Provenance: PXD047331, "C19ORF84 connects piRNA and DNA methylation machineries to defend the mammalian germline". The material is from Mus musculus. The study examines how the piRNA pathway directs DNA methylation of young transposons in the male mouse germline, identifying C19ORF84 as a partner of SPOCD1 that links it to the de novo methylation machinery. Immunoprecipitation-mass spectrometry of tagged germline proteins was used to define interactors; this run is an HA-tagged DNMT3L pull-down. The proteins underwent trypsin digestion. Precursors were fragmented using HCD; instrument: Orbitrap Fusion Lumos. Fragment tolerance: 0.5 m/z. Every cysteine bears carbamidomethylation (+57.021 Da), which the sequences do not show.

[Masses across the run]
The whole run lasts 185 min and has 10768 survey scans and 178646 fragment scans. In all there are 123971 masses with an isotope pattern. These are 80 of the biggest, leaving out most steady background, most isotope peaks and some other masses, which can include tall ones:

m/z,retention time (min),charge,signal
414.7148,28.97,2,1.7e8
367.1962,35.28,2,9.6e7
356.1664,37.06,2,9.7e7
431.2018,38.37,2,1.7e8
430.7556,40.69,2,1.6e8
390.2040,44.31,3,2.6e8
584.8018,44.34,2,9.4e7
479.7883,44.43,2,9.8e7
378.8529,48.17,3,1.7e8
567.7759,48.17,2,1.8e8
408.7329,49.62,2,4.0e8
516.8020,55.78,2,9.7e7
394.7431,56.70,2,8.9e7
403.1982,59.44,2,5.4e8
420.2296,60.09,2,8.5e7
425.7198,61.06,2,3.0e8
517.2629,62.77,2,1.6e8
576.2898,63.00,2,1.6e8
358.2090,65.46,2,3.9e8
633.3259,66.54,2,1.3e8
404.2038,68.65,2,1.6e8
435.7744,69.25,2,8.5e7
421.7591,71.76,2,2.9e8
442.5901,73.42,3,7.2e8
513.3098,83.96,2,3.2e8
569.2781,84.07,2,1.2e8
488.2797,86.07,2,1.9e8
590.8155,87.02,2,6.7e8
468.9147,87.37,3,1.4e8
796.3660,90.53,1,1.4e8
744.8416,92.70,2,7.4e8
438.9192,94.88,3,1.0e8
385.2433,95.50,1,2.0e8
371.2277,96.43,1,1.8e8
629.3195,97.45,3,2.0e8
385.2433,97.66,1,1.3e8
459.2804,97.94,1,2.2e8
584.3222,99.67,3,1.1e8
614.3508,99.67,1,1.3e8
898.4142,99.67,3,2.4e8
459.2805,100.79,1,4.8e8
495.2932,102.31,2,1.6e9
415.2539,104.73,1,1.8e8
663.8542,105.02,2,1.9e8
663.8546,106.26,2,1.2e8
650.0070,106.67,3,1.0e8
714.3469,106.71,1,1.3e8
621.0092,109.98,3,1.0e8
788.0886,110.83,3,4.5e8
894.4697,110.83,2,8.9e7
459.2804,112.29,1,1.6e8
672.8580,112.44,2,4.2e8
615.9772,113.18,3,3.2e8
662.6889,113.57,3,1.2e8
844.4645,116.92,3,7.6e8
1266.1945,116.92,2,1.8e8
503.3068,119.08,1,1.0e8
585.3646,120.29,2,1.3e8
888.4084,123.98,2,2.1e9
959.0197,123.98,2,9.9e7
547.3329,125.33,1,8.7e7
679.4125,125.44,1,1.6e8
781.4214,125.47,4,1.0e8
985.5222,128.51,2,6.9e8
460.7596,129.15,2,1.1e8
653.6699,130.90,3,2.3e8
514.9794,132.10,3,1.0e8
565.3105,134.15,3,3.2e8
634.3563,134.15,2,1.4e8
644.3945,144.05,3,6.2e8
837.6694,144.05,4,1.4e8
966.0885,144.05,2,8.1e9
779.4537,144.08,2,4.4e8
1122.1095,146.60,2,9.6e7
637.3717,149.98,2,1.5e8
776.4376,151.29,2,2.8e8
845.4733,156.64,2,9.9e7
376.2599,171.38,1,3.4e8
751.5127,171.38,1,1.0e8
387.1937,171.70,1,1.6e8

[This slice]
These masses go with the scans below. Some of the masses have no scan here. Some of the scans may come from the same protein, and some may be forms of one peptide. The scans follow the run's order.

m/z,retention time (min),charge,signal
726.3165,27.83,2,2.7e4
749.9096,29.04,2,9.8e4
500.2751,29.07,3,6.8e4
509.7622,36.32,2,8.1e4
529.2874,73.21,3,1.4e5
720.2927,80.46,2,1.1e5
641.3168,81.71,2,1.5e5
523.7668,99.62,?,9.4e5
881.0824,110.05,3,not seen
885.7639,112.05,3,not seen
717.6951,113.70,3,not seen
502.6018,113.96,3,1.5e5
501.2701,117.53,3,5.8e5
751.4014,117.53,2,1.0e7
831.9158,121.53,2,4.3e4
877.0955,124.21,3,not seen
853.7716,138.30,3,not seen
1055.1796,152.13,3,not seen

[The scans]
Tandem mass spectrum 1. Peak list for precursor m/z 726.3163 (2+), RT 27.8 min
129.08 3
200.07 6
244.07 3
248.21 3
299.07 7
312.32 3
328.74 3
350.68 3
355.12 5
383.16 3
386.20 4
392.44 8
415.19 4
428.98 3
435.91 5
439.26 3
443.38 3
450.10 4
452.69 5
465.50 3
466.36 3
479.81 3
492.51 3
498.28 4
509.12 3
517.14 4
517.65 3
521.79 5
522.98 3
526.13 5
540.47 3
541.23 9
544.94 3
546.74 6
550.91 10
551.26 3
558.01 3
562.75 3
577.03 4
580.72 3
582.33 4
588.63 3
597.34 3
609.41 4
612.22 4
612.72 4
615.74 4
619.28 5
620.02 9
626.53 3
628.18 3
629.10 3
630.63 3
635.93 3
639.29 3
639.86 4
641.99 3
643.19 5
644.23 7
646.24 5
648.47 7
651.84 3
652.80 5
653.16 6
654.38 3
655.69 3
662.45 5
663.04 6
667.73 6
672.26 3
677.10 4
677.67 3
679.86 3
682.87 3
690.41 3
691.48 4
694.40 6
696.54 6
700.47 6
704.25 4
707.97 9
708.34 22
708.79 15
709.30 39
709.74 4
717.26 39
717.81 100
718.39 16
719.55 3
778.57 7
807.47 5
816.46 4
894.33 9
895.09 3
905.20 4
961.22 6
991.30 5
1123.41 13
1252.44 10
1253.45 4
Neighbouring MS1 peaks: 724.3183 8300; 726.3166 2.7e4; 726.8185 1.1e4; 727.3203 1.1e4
Fragment assignments:
- b2, 200.07
- y2, 248.21
- a4, 415.19
- b5-NH3, 541.23
- b6-NH3, 628.18
- a7, 704.25
- prec-H2O^2, 717.26
- y8, 894.33
- b9, 961.22
- y10, 1123.41
- y11, 1252.44
- y11 iso1, 1253.45
Candidate sequences:
1. QAENDSSNDDKTK, 99%
Protein: Serrate RNA effector molecule homolog (Srrt, Q99MR6)

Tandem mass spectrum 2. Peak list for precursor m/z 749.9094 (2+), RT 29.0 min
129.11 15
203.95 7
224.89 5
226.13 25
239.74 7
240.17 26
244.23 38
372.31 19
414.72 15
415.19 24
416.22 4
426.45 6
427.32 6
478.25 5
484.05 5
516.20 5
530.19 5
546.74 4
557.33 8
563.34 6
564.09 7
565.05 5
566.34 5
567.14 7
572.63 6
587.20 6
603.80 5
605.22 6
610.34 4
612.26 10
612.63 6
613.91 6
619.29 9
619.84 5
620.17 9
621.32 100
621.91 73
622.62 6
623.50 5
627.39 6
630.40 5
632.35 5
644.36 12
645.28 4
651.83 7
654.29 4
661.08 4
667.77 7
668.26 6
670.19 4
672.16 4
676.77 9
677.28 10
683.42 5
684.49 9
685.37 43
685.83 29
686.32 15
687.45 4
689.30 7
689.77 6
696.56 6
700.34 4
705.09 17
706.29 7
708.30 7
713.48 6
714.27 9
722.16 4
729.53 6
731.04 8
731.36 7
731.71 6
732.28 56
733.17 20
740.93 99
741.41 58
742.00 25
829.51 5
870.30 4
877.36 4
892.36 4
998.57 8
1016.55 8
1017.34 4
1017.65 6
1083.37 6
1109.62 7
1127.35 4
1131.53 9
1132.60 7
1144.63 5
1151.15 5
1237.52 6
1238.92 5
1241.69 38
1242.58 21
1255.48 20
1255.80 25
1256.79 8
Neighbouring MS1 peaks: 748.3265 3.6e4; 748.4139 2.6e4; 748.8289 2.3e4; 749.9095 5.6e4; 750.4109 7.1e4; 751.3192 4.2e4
Fragment assignments:
- y1-H2O, 129.11
- y2-H2O, 226.13
- b2-H2O, 240.17
- y2, 244.23
- y3, 372.31
- b5, 612.26
- y10^2, 621.32
- y11^2, 685.37
- prec-H2O^2, 740.93
- y8, 1016.55
- b9-H2O, 1109.62
- y9, 1144.63
- y10, 1241.69
- y10 iso1, 1242.58
- b10, 1255.80
- b10 iso1, 1256.79
Candidate sequences:
1. EKPKEEEKEKPK, 99%
Protein: Serrate RNA effector molecule homolog (Srrt, Q99MR6)

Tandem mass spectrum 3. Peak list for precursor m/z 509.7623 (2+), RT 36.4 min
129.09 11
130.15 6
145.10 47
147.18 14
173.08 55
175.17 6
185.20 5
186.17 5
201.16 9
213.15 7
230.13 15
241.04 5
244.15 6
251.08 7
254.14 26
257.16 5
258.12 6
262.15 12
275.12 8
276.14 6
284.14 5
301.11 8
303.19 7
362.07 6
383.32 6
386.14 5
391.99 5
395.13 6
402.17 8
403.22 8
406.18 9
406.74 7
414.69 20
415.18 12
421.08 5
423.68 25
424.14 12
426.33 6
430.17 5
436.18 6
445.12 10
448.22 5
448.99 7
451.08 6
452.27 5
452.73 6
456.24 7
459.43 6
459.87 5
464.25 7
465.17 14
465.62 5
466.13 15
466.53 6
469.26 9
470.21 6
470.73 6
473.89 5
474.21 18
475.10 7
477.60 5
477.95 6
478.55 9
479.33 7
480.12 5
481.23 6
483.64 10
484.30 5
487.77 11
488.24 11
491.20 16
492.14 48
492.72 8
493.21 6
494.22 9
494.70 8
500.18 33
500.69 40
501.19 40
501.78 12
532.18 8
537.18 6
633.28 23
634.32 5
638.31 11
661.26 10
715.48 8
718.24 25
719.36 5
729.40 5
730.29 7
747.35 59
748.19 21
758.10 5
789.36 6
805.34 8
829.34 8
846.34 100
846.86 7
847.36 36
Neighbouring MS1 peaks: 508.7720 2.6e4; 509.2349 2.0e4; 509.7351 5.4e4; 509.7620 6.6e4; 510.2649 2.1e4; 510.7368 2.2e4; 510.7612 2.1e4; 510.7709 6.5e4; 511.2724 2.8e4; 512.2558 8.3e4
Fragment assignments:
- y1-H2O, 129.09
- a2, 145.10
- y1, 147.18
- b2, 173.08
- a3, 244.15
- b3-H2O, 254.14
- y2-H2O, 257.16
- y2, 275.12
- y7^2, 423.68
- b5-H2O, 469.26
- y8^2, 474.21
- prec-H2O^2, 500.69
- y4, 532.18
- y5, 633.28
- y5 iso1, 634.32
- y6-H2O, 729.40
- y6-NH3, 730.29
- y6, 747.35
- y6 iso1, 748.19
- y7, 846.34
Candidate sequences:
1. ATVNTQEQK, 99%
Protein: Dual specificity mitogen-activated protein kinase kinase 3 (Map2k3, O09110)

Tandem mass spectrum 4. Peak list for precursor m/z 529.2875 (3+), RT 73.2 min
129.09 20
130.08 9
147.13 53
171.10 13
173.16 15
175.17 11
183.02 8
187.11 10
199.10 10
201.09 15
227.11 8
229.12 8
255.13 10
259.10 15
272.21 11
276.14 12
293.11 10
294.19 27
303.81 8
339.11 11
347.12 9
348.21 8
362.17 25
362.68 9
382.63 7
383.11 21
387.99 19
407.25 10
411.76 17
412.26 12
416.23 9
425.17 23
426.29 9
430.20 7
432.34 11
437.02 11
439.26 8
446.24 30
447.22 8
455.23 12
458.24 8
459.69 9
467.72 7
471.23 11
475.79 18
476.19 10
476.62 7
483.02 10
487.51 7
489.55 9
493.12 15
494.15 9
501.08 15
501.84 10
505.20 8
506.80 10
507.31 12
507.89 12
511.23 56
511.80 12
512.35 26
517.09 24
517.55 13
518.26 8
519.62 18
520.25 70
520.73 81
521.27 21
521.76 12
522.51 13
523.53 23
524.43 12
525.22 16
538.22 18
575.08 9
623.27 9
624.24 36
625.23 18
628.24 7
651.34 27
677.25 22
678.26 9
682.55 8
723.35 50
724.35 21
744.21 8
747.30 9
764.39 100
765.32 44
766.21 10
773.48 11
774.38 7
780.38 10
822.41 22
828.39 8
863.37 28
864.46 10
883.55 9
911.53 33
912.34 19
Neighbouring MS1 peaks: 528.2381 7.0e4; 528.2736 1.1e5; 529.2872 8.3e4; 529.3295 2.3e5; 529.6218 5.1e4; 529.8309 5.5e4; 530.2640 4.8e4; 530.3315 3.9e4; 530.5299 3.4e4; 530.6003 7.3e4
Fragment assignments:
- b3^2, 171.10
- y1, 175.17
- b2-NH3, 227.11
- y2-NH3 or y5^2, 259.10
- y2, 276.14
- b7^2, 362.17
- y7^2, 382.63
- b8^2, 411.76
- y8^2, 432.34
- y4, 446.24
- y4 iso1, 447.22
- b9^2, 455.23
- b5, 525.22
- y12^2, 623.27
- b6, 624.24
- b6 iso1, 625.23
- y6, 677.25
- y6 iso1, 678.26
- b7, 723.35
- b7 iso1, 724.35
- y7, 764.39
- y7 iso1, 765.32
- b8, 822.41
- y8, 863.37
- y8 iso1, 864.46
Candidate sequences:
1. SRPPSVVVSCAGITR, 99%
Protein: (3R)-3-hydroxyacyl-CoA dehydrogenase (Hsd17b8, P50171)

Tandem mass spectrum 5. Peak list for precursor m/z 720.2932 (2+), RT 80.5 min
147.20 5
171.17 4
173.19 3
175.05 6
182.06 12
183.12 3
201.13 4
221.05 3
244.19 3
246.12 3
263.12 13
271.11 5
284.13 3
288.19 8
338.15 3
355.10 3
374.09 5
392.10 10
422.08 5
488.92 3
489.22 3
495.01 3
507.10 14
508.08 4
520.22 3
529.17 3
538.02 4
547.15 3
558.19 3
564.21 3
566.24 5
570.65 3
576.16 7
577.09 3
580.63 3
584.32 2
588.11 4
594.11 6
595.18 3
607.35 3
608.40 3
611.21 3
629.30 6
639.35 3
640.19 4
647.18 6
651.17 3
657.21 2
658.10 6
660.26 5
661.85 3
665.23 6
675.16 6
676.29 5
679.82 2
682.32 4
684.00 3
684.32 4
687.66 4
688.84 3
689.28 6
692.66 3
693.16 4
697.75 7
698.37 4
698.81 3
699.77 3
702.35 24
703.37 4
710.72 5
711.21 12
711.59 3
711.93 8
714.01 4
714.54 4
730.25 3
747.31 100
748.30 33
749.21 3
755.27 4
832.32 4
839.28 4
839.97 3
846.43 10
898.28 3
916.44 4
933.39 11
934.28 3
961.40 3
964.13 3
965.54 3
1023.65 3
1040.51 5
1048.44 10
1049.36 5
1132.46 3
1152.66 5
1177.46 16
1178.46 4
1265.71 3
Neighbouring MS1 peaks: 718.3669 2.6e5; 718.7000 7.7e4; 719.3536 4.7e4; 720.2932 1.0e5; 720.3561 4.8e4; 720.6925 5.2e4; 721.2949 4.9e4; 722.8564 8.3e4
Fragment assignments:
- y1, 175.05
- b2, 263.12
- b3-H2O, 374.09
- b3, 392.10
- y3, 422.08
- b4, 507.10
- b4 iso1, 508.08
- a5, 566.24
- b5-H2O, 576.16
- b5-H2O iso1, 577.09
- b5, 594.11
- a6, 665.23
- b6-H2O, 675.16
- b6, 693.16
- prec-H2O^2, 711.21
- y6-NH3, 730.25
- y6, 747.31
- y6 iso1, 748.30
- y7, 846.43
- y8, 933.39
- y8 iso1, 934.28
- y9, 1048.44
- y9 iso1, 1049.36
- y10, 1177.46
Candidate sequences:
1. DM[Oxidation]EDSVPLDCSR, 99%
Protein: Vang-like protein 2 (Vangl2, Q91ZD4)

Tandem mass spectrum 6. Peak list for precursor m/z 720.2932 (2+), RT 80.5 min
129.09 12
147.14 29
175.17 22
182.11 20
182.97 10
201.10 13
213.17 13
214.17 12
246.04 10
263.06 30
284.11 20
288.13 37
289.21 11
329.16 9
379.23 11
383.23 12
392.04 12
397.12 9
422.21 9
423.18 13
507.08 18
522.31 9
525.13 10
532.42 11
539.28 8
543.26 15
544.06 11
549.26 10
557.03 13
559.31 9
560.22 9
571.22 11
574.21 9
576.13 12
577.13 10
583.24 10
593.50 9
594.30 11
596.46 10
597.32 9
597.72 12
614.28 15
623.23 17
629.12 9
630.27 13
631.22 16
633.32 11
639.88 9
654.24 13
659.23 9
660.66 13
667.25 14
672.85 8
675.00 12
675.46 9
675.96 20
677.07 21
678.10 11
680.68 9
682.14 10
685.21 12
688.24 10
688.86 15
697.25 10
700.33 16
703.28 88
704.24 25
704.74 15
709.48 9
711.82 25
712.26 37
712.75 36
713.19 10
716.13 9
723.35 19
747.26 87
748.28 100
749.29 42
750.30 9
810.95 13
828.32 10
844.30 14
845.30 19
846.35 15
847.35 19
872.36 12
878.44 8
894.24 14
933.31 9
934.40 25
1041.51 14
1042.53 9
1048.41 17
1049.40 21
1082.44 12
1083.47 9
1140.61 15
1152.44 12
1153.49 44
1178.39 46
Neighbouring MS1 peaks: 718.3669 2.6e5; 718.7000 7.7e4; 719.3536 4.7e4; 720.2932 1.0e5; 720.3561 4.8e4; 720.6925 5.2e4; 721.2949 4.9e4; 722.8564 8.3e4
Same precursor as scan 5 and at about the same time. The peaks in common include scan 5's b2, b3, b4, y1, y3, y6, y7 and y9.
Fragment assignments:
- y1, 175.17
- b2, 263.06
- b3, 392.04
- y3, 422.21
- b4, 507.08
- b5-H2O, 576.13
- prec-NH3^2, 712.26
- y6, 747.26
- y7-H2O, 828.32
- y7, 846.35
- y9, 1048.41
- b10, 1178.39
Candidate sequences:
1. DM[Oxidation]EDSVPLDCSR, 99%
Protein: Vang-like protein 2 (Vangl2, Q91ZD4)

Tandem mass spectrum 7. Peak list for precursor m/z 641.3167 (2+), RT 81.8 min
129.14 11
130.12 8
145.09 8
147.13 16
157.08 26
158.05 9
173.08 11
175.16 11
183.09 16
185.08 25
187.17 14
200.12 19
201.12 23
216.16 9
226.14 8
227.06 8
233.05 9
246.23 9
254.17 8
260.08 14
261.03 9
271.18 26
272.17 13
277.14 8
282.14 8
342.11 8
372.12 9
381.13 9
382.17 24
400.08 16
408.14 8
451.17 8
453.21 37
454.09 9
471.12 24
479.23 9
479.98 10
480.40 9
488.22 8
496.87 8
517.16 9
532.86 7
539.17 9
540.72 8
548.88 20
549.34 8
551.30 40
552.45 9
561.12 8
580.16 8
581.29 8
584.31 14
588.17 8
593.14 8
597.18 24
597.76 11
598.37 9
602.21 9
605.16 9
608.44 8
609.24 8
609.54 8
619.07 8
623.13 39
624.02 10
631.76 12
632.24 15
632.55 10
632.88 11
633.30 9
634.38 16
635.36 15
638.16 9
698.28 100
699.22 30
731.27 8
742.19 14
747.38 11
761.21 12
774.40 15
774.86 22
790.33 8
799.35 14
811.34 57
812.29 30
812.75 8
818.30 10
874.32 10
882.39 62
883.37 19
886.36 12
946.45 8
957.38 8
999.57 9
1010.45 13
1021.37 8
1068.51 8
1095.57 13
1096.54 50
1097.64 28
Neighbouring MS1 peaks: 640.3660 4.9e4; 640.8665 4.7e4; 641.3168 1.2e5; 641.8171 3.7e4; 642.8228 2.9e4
Fragment assignments:
- y1-H2O, 157.08
- a2, 173.08
- y1, 175.16
- b2-H2O, 183.09
- b2, 201.12
- y2, 246.23
- a4, 372.12
- b4-H2O, 382.17
- b4, 400.08
- b5-H2O, 453.21
- b5, 471.12
- y9-H2O^2, 496.87
- y5, 551.30
- y5 iso1, 552.45
- b6, 584.31
- prec-H2O^2, 632.24
- y6, 698.28
- y6 iso1, 699.22
- b7, 731.27
- y7, 811.34
- y7 iso1, 812.29
- y8, 882.39
- y8 iso1, 883.37
- y9, 1010.45
Candidate sequences:
1. EAAQAIFASM[Oxidation]AR, 99%
Protein: Vang-like protein 2 (Vangl2, Q91ZD4)

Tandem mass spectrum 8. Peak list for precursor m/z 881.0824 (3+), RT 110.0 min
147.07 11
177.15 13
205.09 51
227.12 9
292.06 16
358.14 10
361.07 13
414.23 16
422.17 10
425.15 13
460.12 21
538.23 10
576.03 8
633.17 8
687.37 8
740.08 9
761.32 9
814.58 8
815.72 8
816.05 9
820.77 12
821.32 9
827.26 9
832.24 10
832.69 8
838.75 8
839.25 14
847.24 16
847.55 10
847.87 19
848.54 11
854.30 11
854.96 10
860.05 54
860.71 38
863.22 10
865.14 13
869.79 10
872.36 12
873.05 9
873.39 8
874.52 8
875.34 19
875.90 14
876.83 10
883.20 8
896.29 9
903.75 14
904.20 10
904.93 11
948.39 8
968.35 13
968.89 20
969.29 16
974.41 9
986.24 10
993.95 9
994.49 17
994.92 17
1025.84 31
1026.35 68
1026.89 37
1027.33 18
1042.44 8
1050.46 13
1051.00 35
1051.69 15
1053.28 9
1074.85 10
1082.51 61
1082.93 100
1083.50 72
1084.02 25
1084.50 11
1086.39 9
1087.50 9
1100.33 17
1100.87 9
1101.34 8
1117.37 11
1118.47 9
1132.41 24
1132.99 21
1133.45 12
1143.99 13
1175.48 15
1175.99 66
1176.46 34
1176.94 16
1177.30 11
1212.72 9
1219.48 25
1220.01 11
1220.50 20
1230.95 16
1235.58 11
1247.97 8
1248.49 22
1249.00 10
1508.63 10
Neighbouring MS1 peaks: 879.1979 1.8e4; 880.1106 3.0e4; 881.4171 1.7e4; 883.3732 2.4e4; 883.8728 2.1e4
Fragment assignments:
- a2, 177.15
- b2, 205.09
- b3, 292.06
- b4-H2O, 361.07
- y9^2, 576.03
- y6, 761.32
- y14^2, 847.87
- prec-H2O^3, 875.34
- y15^2, 904.20
- b9, 948.39
- y16^2, 968.35
- y17^2, 1026.35
- y18^2, 1082.93
- y19^2 or y9-H2O, 1132.41
- y20^2, 1175.99
- y21^2, 1219.48
- y22^2, 1247.97
Candidate sequences:
1. M[Oxidation]GSSVIDEISVEEVNKM[Oxidation]ESQLER, 99%
Protein: Structural maintenance of chromosomes protein 4 (Smc4, Q8CG47)

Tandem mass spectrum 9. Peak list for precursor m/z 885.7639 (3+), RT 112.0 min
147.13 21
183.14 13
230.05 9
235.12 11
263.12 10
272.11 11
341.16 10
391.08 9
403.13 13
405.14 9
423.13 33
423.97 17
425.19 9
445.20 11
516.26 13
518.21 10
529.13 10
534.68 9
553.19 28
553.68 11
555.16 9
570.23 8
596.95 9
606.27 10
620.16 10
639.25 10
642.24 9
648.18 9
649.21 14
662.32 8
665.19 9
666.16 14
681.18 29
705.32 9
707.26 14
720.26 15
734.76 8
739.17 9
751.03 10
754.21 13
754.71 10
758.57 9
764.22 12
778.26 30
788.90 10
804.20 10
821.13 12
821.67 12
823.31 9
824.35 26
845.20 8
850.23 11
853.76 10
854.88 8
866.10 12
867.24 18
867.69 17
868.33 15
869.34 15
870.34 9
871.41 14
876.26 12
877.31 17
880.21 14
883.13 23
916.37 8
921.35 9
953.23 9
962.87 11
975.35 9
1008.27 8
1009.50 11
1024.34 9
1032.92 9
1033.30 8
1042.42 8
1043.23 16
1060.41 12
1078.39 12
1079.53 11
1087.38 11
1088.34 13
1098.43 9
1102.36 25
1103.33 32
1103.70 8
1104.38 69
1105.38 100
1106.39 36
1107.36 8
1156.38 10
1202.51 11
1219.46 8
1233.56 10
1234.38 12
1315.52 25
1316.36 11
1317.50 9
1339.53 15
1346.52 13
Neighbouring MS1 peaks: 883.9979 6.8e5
Fragment assignments:
- b9^2, 534.68
- b10^2, 570.23
- y6, 648.18
- b7, 824.35
- y17^2 or b16^2, 867.24
- y9 or b8, 921.35
- y10, 1008.27
- y11-H2O, 1087.38
- y11, 1105.38
- y11 iso1, 1106.39
- y13, 1315.52
- y13 iso1, 1316.36
- b12, 1339.53
Candidate sequences:
1. EAYHLPLPM[Oxidation]AAEPLPSSSVSGEEAR as its M+1 isotope, 50%
Protein: Histone-lysine N-methyltransferase SETD1A (Setd1a, E9PYH6), if the peptide is right

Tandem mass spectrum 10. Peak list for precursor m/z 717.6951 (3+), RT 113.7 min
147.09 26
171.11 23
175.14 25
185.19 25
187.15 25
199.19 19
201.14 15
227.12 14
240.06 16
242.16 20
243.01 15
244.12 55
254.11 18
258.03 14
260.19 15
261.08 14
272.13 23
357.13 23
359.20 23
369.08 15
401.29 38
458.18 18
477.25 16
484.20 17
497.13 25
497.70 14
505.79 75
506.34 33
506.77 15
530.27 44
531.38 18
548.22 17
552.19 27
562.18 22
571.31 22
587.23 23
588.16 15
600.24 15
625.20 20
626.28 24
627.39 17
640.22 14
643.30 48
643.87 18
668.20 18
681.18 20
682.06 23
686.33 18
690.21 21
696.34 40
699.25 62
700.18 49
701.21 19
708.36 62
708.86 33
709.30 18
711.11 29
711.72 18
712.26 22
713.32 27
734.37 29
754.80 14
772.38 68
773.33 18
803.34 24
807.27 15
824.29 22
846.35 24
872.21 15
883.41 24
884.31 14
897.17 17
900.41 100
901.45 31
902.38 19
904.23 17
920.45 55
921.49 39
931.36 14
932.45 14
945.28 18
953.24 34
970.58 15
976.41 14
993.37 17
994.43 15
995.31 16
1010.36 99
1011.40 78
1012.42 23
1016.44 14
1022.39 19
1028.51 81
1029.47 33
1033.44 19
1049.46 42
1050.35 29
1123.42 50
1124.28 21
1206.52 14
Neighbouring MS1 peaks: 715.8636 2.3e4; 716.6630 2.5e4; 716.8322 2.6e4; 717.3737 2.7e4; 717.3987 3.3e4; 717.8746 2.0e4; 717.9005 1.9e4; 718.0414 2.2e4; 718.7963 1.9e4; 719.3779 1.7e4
Fragment assignments:
- b2, 171.11
- y1, 175.14
- y3, 401.29
- b9^2, 477.25
- b10^2, 505.79
- y4, 530.27
- y4 iso1, 531.38
- b5, 552.19
- b11^2, 562.18
- y9^2, 571.31
- y10^2, 600.24
- b12^2 or y5-NH3, 626.28
- y5, 643.30
- a7, 668.20
- b13^2, 690.21
- b7, 696.34
- prec-H2O^3, 711.72
- b14^2, 754.80
- y6, 772.38
- y6 iso1, 773.33
- b8-NH3, 807.27
- b8, 824.29
- y7-NH3, 883.41
- y7-NH3 iso1, 884.31
- y7, 900.41
- y7 iso1, 901.45
- b9, 953.24
- b10, 1010.36
- b10 iso1, 1011.40
- y8, 1028.51
- y8 iso1, 1029.47
- b11, 1123.42
- b11 iso1, 1124.28
Candidate sequences:
1. LGHDESGQEGLQQELELLR, 99%
Protein: Golgb1 protein (Golgb1, B2RWW2)

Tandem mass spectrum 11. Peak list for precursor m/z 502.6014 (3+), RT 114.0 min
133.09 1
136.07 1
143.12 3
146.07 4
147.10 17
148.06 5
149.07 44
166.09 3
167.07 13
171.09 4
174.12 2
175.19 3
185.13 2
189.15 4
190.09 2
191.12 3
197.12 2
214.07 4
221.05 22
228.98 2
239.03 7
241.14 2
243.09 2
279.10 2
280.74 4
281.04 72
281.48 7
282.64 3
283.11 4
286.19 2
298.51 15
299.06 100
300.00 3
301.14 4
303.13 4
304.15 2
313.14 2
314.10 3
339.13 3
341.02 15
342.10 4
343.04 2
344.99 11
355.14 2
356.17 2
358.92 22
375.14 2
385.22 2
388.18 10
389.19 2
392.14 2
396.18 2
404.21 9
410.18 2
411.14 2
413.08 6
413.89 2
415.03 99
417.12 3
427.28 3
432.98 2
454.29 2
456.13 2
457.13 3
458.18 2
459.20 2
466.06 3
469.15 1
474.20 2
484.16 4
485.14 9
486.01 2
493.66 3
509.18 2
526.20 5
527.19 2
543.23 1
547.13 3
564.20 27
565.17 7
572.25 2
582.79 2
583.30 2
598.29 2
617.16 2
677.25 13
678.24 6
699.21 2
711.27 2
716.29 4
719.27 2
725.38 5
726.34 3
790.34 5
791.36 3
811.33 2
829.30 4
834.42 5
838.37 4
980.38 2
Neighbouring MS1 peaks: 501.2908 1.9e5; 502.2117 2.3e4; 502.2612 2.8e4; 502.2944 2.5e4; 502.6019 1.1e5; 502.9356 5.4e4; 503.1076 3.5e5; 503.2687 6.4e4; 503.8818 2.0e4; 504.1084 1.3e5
Fragment assignments:
- y1, 175.19
- b2, 214.07
- y3, 303.13
- a3, 314.10
- y6^2, 339.13
- b6^2, 358.92
- y4, 404.21
- b4, 413.08
- b4 iso1, 413.89
- b7^2, 415.03
- b5, 526.20
- b5 iso1, 527.19
- y5, 564.20
- y5 iso1, 565.17
- y6, 677.25
- y6 iso1, 678.24
- b6, 716.29
- y7, 790.34
- y7 iso1, 791.36
- b7, 829.30
- y8, 980.38
Candidate sequences:
1. VNQAIW[Trp->Kynurenin]LLCTGAR, 40%
Protein: Small ribosomal subunit protein uS7 (Rps5, P97461), if the peptide is right

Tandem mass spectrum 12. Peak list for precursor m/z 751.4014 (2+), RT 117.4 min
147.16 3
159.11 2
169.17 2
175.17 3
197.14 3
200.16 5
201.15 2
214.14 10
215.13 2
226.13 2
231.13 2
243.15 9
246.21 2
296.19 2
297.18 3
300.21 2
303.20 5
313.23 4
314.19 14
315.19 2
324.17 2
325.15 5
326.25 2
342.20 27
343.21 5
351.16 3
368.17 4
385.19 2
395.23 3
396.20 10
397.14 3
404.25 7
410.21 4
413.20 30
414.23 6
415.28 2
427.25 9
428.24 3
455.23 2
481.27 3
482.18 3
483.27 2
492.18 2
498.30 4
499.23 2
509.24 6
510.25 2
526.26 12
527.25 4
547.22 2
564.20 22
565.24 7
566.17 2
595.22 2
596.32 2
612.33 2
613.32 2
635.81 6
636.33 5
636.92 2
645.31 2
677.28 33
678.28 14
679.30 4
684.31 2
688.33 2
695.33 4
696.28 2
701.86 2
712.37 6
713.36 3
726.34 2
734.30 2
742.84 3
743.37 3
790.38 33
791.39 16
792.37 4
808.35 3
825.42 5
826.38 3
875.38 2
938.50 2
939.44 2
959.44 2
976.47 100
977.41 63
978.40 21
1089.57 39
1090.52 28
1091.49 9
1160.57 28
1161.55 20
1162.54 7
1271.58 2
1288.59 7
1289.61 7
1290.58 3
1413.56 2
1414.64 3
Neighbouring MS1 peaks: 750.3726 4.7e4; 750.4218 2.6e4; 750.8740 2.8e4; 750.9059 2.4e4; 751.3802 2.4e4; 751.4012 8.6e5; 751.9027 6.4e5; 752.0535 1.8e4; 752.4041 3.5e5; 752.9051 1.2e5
Fragment assignments:
- y1, 175.17
- b2-NH3, 197.14
- b2, 214.14
- y3, 303.20
- a3, 314.19
- b3-H2O, 324.17
- b3-NH3, 325.15
- b3, 342.20
- a4, 385.19
- b4-H2O, 395.23
- b4-NH3, 396.20
- b4-NH3 iso1, 397.14
- y4, 404.25
- b4, 413.20
- b4 iso1, 414.23
- a5, 498.30
- b5-NH3, 509.24
- b5-NH3 iso1, 510.25
- b5, 526.26
- b5 iso1, 527.25
- y5, 564.20
- y5 iso1, 565.24
- y6, 677.28
- y6 iso1, 678.28
- b6-NH3, 695.33
- b6-NH3 iso1, 696.28
- y12^2, 701.86
- b6, 712.37
- b6 iso1, 713.36
- y7, 790.38
- y7 iso1, 791.39
- b7-NH3, 808.35
- b7, 825.42
- b7 iso1, 826.38
- b8, 938.50
- y8, 976.47
- y8 iso1, 977.41
- y9, 1089.57
- y9 iso1, 1090.52
- y10, 1160.57
- y10 iso1, 1161.55
- y11, 1288.59
- y11 iso1, 1289.61
Candidate sequences:
1. VNQAIWLLCTGAR, 99%
Protein: Small ribosomal subunit protein uS7 (Rps5, P97461)

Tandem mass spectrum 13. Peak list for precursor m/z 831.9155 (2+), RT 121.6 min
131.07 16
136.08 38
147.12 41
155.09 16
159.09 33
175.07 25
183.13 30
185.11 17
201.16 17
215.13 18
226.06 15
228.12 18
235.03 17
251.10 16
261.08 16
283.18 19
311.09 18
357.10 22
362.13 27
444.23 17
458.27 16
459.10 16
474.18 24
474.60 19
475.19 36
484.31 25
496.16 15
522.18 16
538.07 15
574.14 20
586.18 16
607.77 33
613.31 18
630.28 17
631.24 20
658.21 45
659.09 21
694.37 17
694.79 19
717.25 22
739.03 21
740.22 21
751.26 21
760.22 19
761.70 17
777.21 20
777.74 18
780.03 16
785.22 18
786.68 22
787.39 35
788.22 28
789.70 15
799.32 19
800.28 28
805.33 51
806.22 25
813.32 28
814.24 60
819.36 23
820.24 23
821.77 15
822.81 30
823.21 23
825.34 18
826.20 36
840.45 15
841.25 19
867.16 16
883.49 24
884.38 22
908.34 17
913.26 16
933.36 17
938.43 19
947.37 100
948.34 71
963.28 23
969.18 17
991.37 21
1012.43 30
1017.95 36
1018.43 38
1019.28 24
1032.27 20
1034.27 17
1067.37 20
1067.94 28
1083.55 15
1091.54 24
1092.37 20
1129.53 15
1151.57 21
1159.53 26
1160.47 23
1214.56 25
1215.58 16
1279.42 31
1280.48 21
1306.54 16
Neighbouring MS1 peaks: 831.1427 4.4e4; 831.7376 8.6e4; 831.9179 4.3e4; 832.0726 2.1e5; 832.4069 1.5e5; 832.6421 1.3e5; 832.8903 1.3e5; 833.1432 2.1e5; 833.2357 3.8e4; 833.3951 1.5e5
Fragment assignments:
- imm Y, 136.08
- y1, 147.12
- b2, 228.12
- y2, 261.08
- b3, 357.10
- y3, 362.13
- y4, 475.19
- prec-H2O^2, 822.81
- b8-H2O, 908.34
- y9, 1012.43
- y10, 1159.53
- y10 iso1, 1160.47
- y11, 1306.54
Candidate sequences:
1. LNEFM[Oxidation]AGFYVITNK, 90%
Protein: Structural maintenance of chromosomes protein 4 (Smc4, Q8CG47)

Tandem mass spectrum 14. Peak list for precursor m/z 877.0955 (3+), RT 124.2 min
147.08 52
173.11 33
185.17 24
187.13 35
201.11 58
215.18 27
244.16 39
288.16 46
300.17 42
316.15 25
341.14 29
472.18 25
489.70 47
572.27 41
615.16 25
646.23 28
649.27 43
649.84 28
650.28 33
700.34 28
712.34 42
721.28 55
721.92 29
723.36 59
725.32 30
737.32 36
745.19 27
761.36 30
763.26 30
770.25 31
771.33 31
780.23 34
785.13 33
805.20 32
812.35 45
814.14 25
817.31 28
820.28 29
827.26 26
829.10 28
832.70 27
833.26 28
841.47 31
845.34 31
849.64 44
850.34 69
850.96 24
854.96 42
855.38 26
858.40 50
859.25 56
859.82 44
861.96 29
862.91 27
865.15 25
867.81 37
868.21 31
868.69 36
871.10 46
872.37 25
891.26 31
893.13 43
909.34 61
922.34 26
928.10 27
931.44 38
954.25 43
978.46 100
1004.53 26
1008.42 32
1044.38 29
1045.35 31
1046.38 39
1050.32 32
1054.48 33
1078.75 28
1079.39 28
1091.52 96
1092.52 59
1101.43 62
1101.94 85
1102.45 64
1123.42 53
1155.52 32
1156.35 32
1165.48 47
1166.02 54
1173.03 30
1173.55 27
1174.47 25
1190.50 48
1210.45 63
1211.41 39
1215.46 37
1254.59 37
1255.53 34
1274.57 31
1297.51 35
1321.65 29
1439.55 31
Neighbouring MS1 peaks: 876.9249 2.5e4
Fragment assignments:
- y1, 147.08
- b8^2, 489.70
- b11^2, 646.23
- b6, 737.32
- y6-NH3, 763.26
- y13^2, 770.25
- y6, 780.23
- y14-H2O^2, 817.31
- b7, 850.34
- prec-H2O^3, 871.10
- y7, 909.34
- b8, 978.46
- y8, 1008.42
- b9, 1091.52
- b9 iso1, 1092.52
- y9, 1123.42
- b10-NH3, 1173.55
- b10-NH3 iso1, 1174.47
- b10 or y20^2, 1190.50
- y10, 1210.45
- y10 iso1, 1211.41
- y12, 1439.55
Candidate sequences:
1. LHEDELLQLVTQSDVETEM[Oxidation]QQK, 99%
Protein: Golgb1 protein (Golgb1, B2RWW2)

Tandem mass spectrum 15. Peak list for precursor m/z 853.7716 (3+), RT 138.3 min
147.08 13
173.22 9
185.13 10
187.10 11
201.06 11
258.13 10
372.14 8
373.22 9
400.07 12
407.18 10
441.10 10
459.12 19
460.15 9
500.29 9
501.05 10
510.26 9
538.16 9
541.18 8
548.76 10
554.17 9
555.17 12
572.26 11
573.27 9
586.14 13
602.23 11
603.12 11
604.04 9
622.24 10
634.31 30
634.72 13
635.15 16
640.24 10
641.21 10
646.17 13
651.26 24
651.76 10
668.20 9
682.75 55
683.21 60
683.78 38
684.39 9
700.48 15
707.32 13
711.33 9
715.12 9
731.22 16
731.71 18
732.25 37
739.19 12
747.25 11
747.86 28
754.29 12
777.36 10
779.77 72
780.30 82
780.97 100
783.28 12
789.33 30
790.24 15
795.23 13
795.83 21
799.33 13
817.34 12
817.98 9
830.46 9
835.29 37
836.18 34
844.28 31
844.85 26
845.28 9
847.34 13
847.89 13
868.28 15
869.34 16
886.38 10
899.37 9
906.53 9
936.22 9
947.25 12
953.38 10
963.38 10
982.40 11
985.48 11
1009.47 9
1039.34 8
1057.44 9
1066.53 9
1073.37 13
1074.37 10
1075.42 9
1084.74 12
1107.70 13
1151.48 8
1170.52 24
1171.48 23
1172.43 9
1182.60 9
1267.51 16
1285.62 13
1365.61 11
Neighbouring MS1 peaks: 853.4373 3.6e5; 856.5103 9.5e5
Fragment assignments:
- b2, 201.06
- y4, 400.07
- b4-H2O, 441.10
- b4, 459.12
- b5-H2O, 554.17
- b5, 572.26
- y13^2, 634.31
- y14^2, 683.21
- y15^2, 731.22
- y16^2, 780.30
- b7, 799.33
- prec-H2O^3, 847.34
- b8-H2O, 868.28
- b8-NH3, 869.34
- b8, 886.38
- b18^2, 936.22
- b9-NH3, 982.40
- y11, 1073.37
- y11 iso1, 1074.37
- y12, 1170.52
- y13, 1267.51
Candidate sequences:
1. SLEEILNSIPPPPPPAM[Oxidation]ASEAGAPR as its M+2 isotope, 95%
Protein: Structural maintenance of chromosomes protein 4 (Smc4, Q8CG47)

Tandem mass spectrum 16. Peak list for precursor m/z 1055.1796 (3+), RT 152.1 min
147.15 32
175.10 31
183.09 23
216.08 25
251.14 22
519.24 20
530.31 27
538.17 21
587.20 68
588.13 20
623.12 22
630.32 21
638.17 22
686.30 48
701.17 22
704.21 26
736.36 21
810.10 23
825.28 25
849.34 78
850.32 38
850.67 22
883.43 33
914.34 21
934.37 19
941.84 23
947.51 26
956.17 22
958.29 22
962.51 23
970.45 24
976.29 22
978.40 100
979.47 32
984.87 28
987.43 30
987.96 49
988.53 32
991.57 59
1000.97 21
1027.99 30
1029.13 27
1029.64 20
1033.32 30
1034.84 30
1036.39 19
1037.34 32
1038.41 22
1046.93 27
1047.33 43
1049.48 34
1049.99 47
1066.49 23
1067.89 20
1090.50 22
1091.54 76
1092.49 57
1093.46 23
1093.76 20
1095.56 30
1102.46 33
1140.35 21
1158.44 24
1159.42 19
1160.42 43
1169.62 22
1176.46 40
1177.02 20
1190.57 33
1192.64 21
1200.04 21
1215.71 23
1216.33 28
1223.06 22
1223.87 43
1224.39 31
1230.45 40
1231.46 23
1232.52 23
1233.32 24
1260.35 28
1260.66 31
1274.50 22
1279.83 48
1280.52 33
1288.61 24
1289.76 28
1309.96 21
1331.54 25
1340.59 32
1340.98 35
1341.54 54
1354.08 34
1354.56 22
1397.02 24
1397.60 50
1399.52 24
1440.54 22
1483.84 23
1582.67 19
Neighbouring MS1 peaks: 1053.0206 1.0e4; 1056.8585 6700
Fragment assignments:
- y1, 175.10
- b2, 251.14
- y4, 530.31
- a4, 538.17
- y5, 587.20
- y5 iso1, 588.13
- b5, 623.12
- y6, 686.30
- b6, 736.36
- y7, 849.34
- y7 iso1, 850.32
- b7, 883.43
- b16^2, 914.34
- y8, 978.40
- y8 iso1, 979.47
- b17^2, 987.43
- b18-H2O^2, 1027.99
- b18^2, 1037.34
- prec-H2O^3, 1049.48
- y9, 1091.54
- y9 iso1, 1092.49
- b19^2, 1093.76
- b20^2, 1158.44
- y10, 1190.57
- b10, 1230.45
- b10 iso1, 1231.46
- b12, 1440.54
- b14, 1582.67
Candidate sequences:
1. IHEWGLFAM[Oxidation]EPIAADEM[Oxidation]VIEYVGQNIR, 99%
Protein: Histone-lysine N-methyltransferase SETD1A (Setd1a, E9PYH6)

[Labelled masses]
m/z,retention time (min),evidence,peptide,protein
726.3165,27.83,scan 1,QAENDSSNDDKTK,Srrt
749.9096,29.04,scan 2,EKPKEEEKEKPK,Srrt
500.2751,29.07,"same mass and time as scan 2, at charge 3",EKPKEEEKEKPK,Srrt
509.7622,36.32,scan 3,ATVNTQEQK,Map2k3
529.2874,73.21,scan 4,SRPPSVVVSCAGITR,Hsd17b8
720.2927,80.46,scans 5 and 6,DM[Oxidation]EDSVPLDCSR,Vangl2
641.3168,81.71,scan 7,EAAQAIFASM[Oxidation]AR,Vangl2
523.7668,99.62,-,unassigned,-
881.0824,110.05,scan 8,M[Oxidation]GSSVIDEISVEEVNKM[Oxidation]ESQLER,Smc4
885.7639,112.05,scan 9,EAYHLPLPM[Oxidation]AAEPLPSSSVSGEEAR as its M+1 isotope (uncertain),"Setd1a, if the peptide is right"
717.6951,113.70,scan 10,LGHDESGQEGLQQELELLR,Golgb1
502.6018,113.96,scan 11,VNQAIW[Trp->Kynurenin]LLCTGAR (only a guess),"Rps5, if the peptide is right"
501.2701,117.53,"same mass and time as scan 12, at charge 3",VNQAIWLLCTGAR,Rps5
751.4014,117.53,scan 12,VNQAIWLLCTGAR,Rps5
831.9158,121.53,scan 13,LNEFM[Oxidation]AGFYVITNK,Smc4
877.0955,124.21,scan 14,LHEDELLQLVTQSDVETEM[Oxidation]QQK,Golgb1
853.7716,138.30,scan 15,SLEEILNSIPPPPPPAM[Oxidation]ASEAGAPR as its M+2 isotope,Smc4
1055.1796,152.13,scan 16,IHEWGLFAM[Oxidation]EPIAADEM[Oxidation]VIEYVGQNIR,Setd1a

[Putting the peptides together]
- Scans 1 and 2: 2 peptides of Serrate RNA effector molecule homolog (Srrt, Q99MR6). These scans cover residues 314-326 and 393-404 of its 875 residues.
- Scans 5, 6 and 7: 2 peptides of Vang-like protein 2 (Vangl2, Q91ZD4). These scans cover residues 94-105 and 389-400 of its 521 residues.
- Scans 8, 13 and 15: 3 peptides of Structural maintenance of chromosomes protein 4 (Smc4, Q8CG47). These scans cover residues 55-79, 761-783 and 1130-1143 of its 1286 residues.
- Scans 10 and 14: 2 peptides of Golgb1 protein (Golgb1, B2RWW2). These scans cover residues 240-261 and 961-979 of its 3238 residues.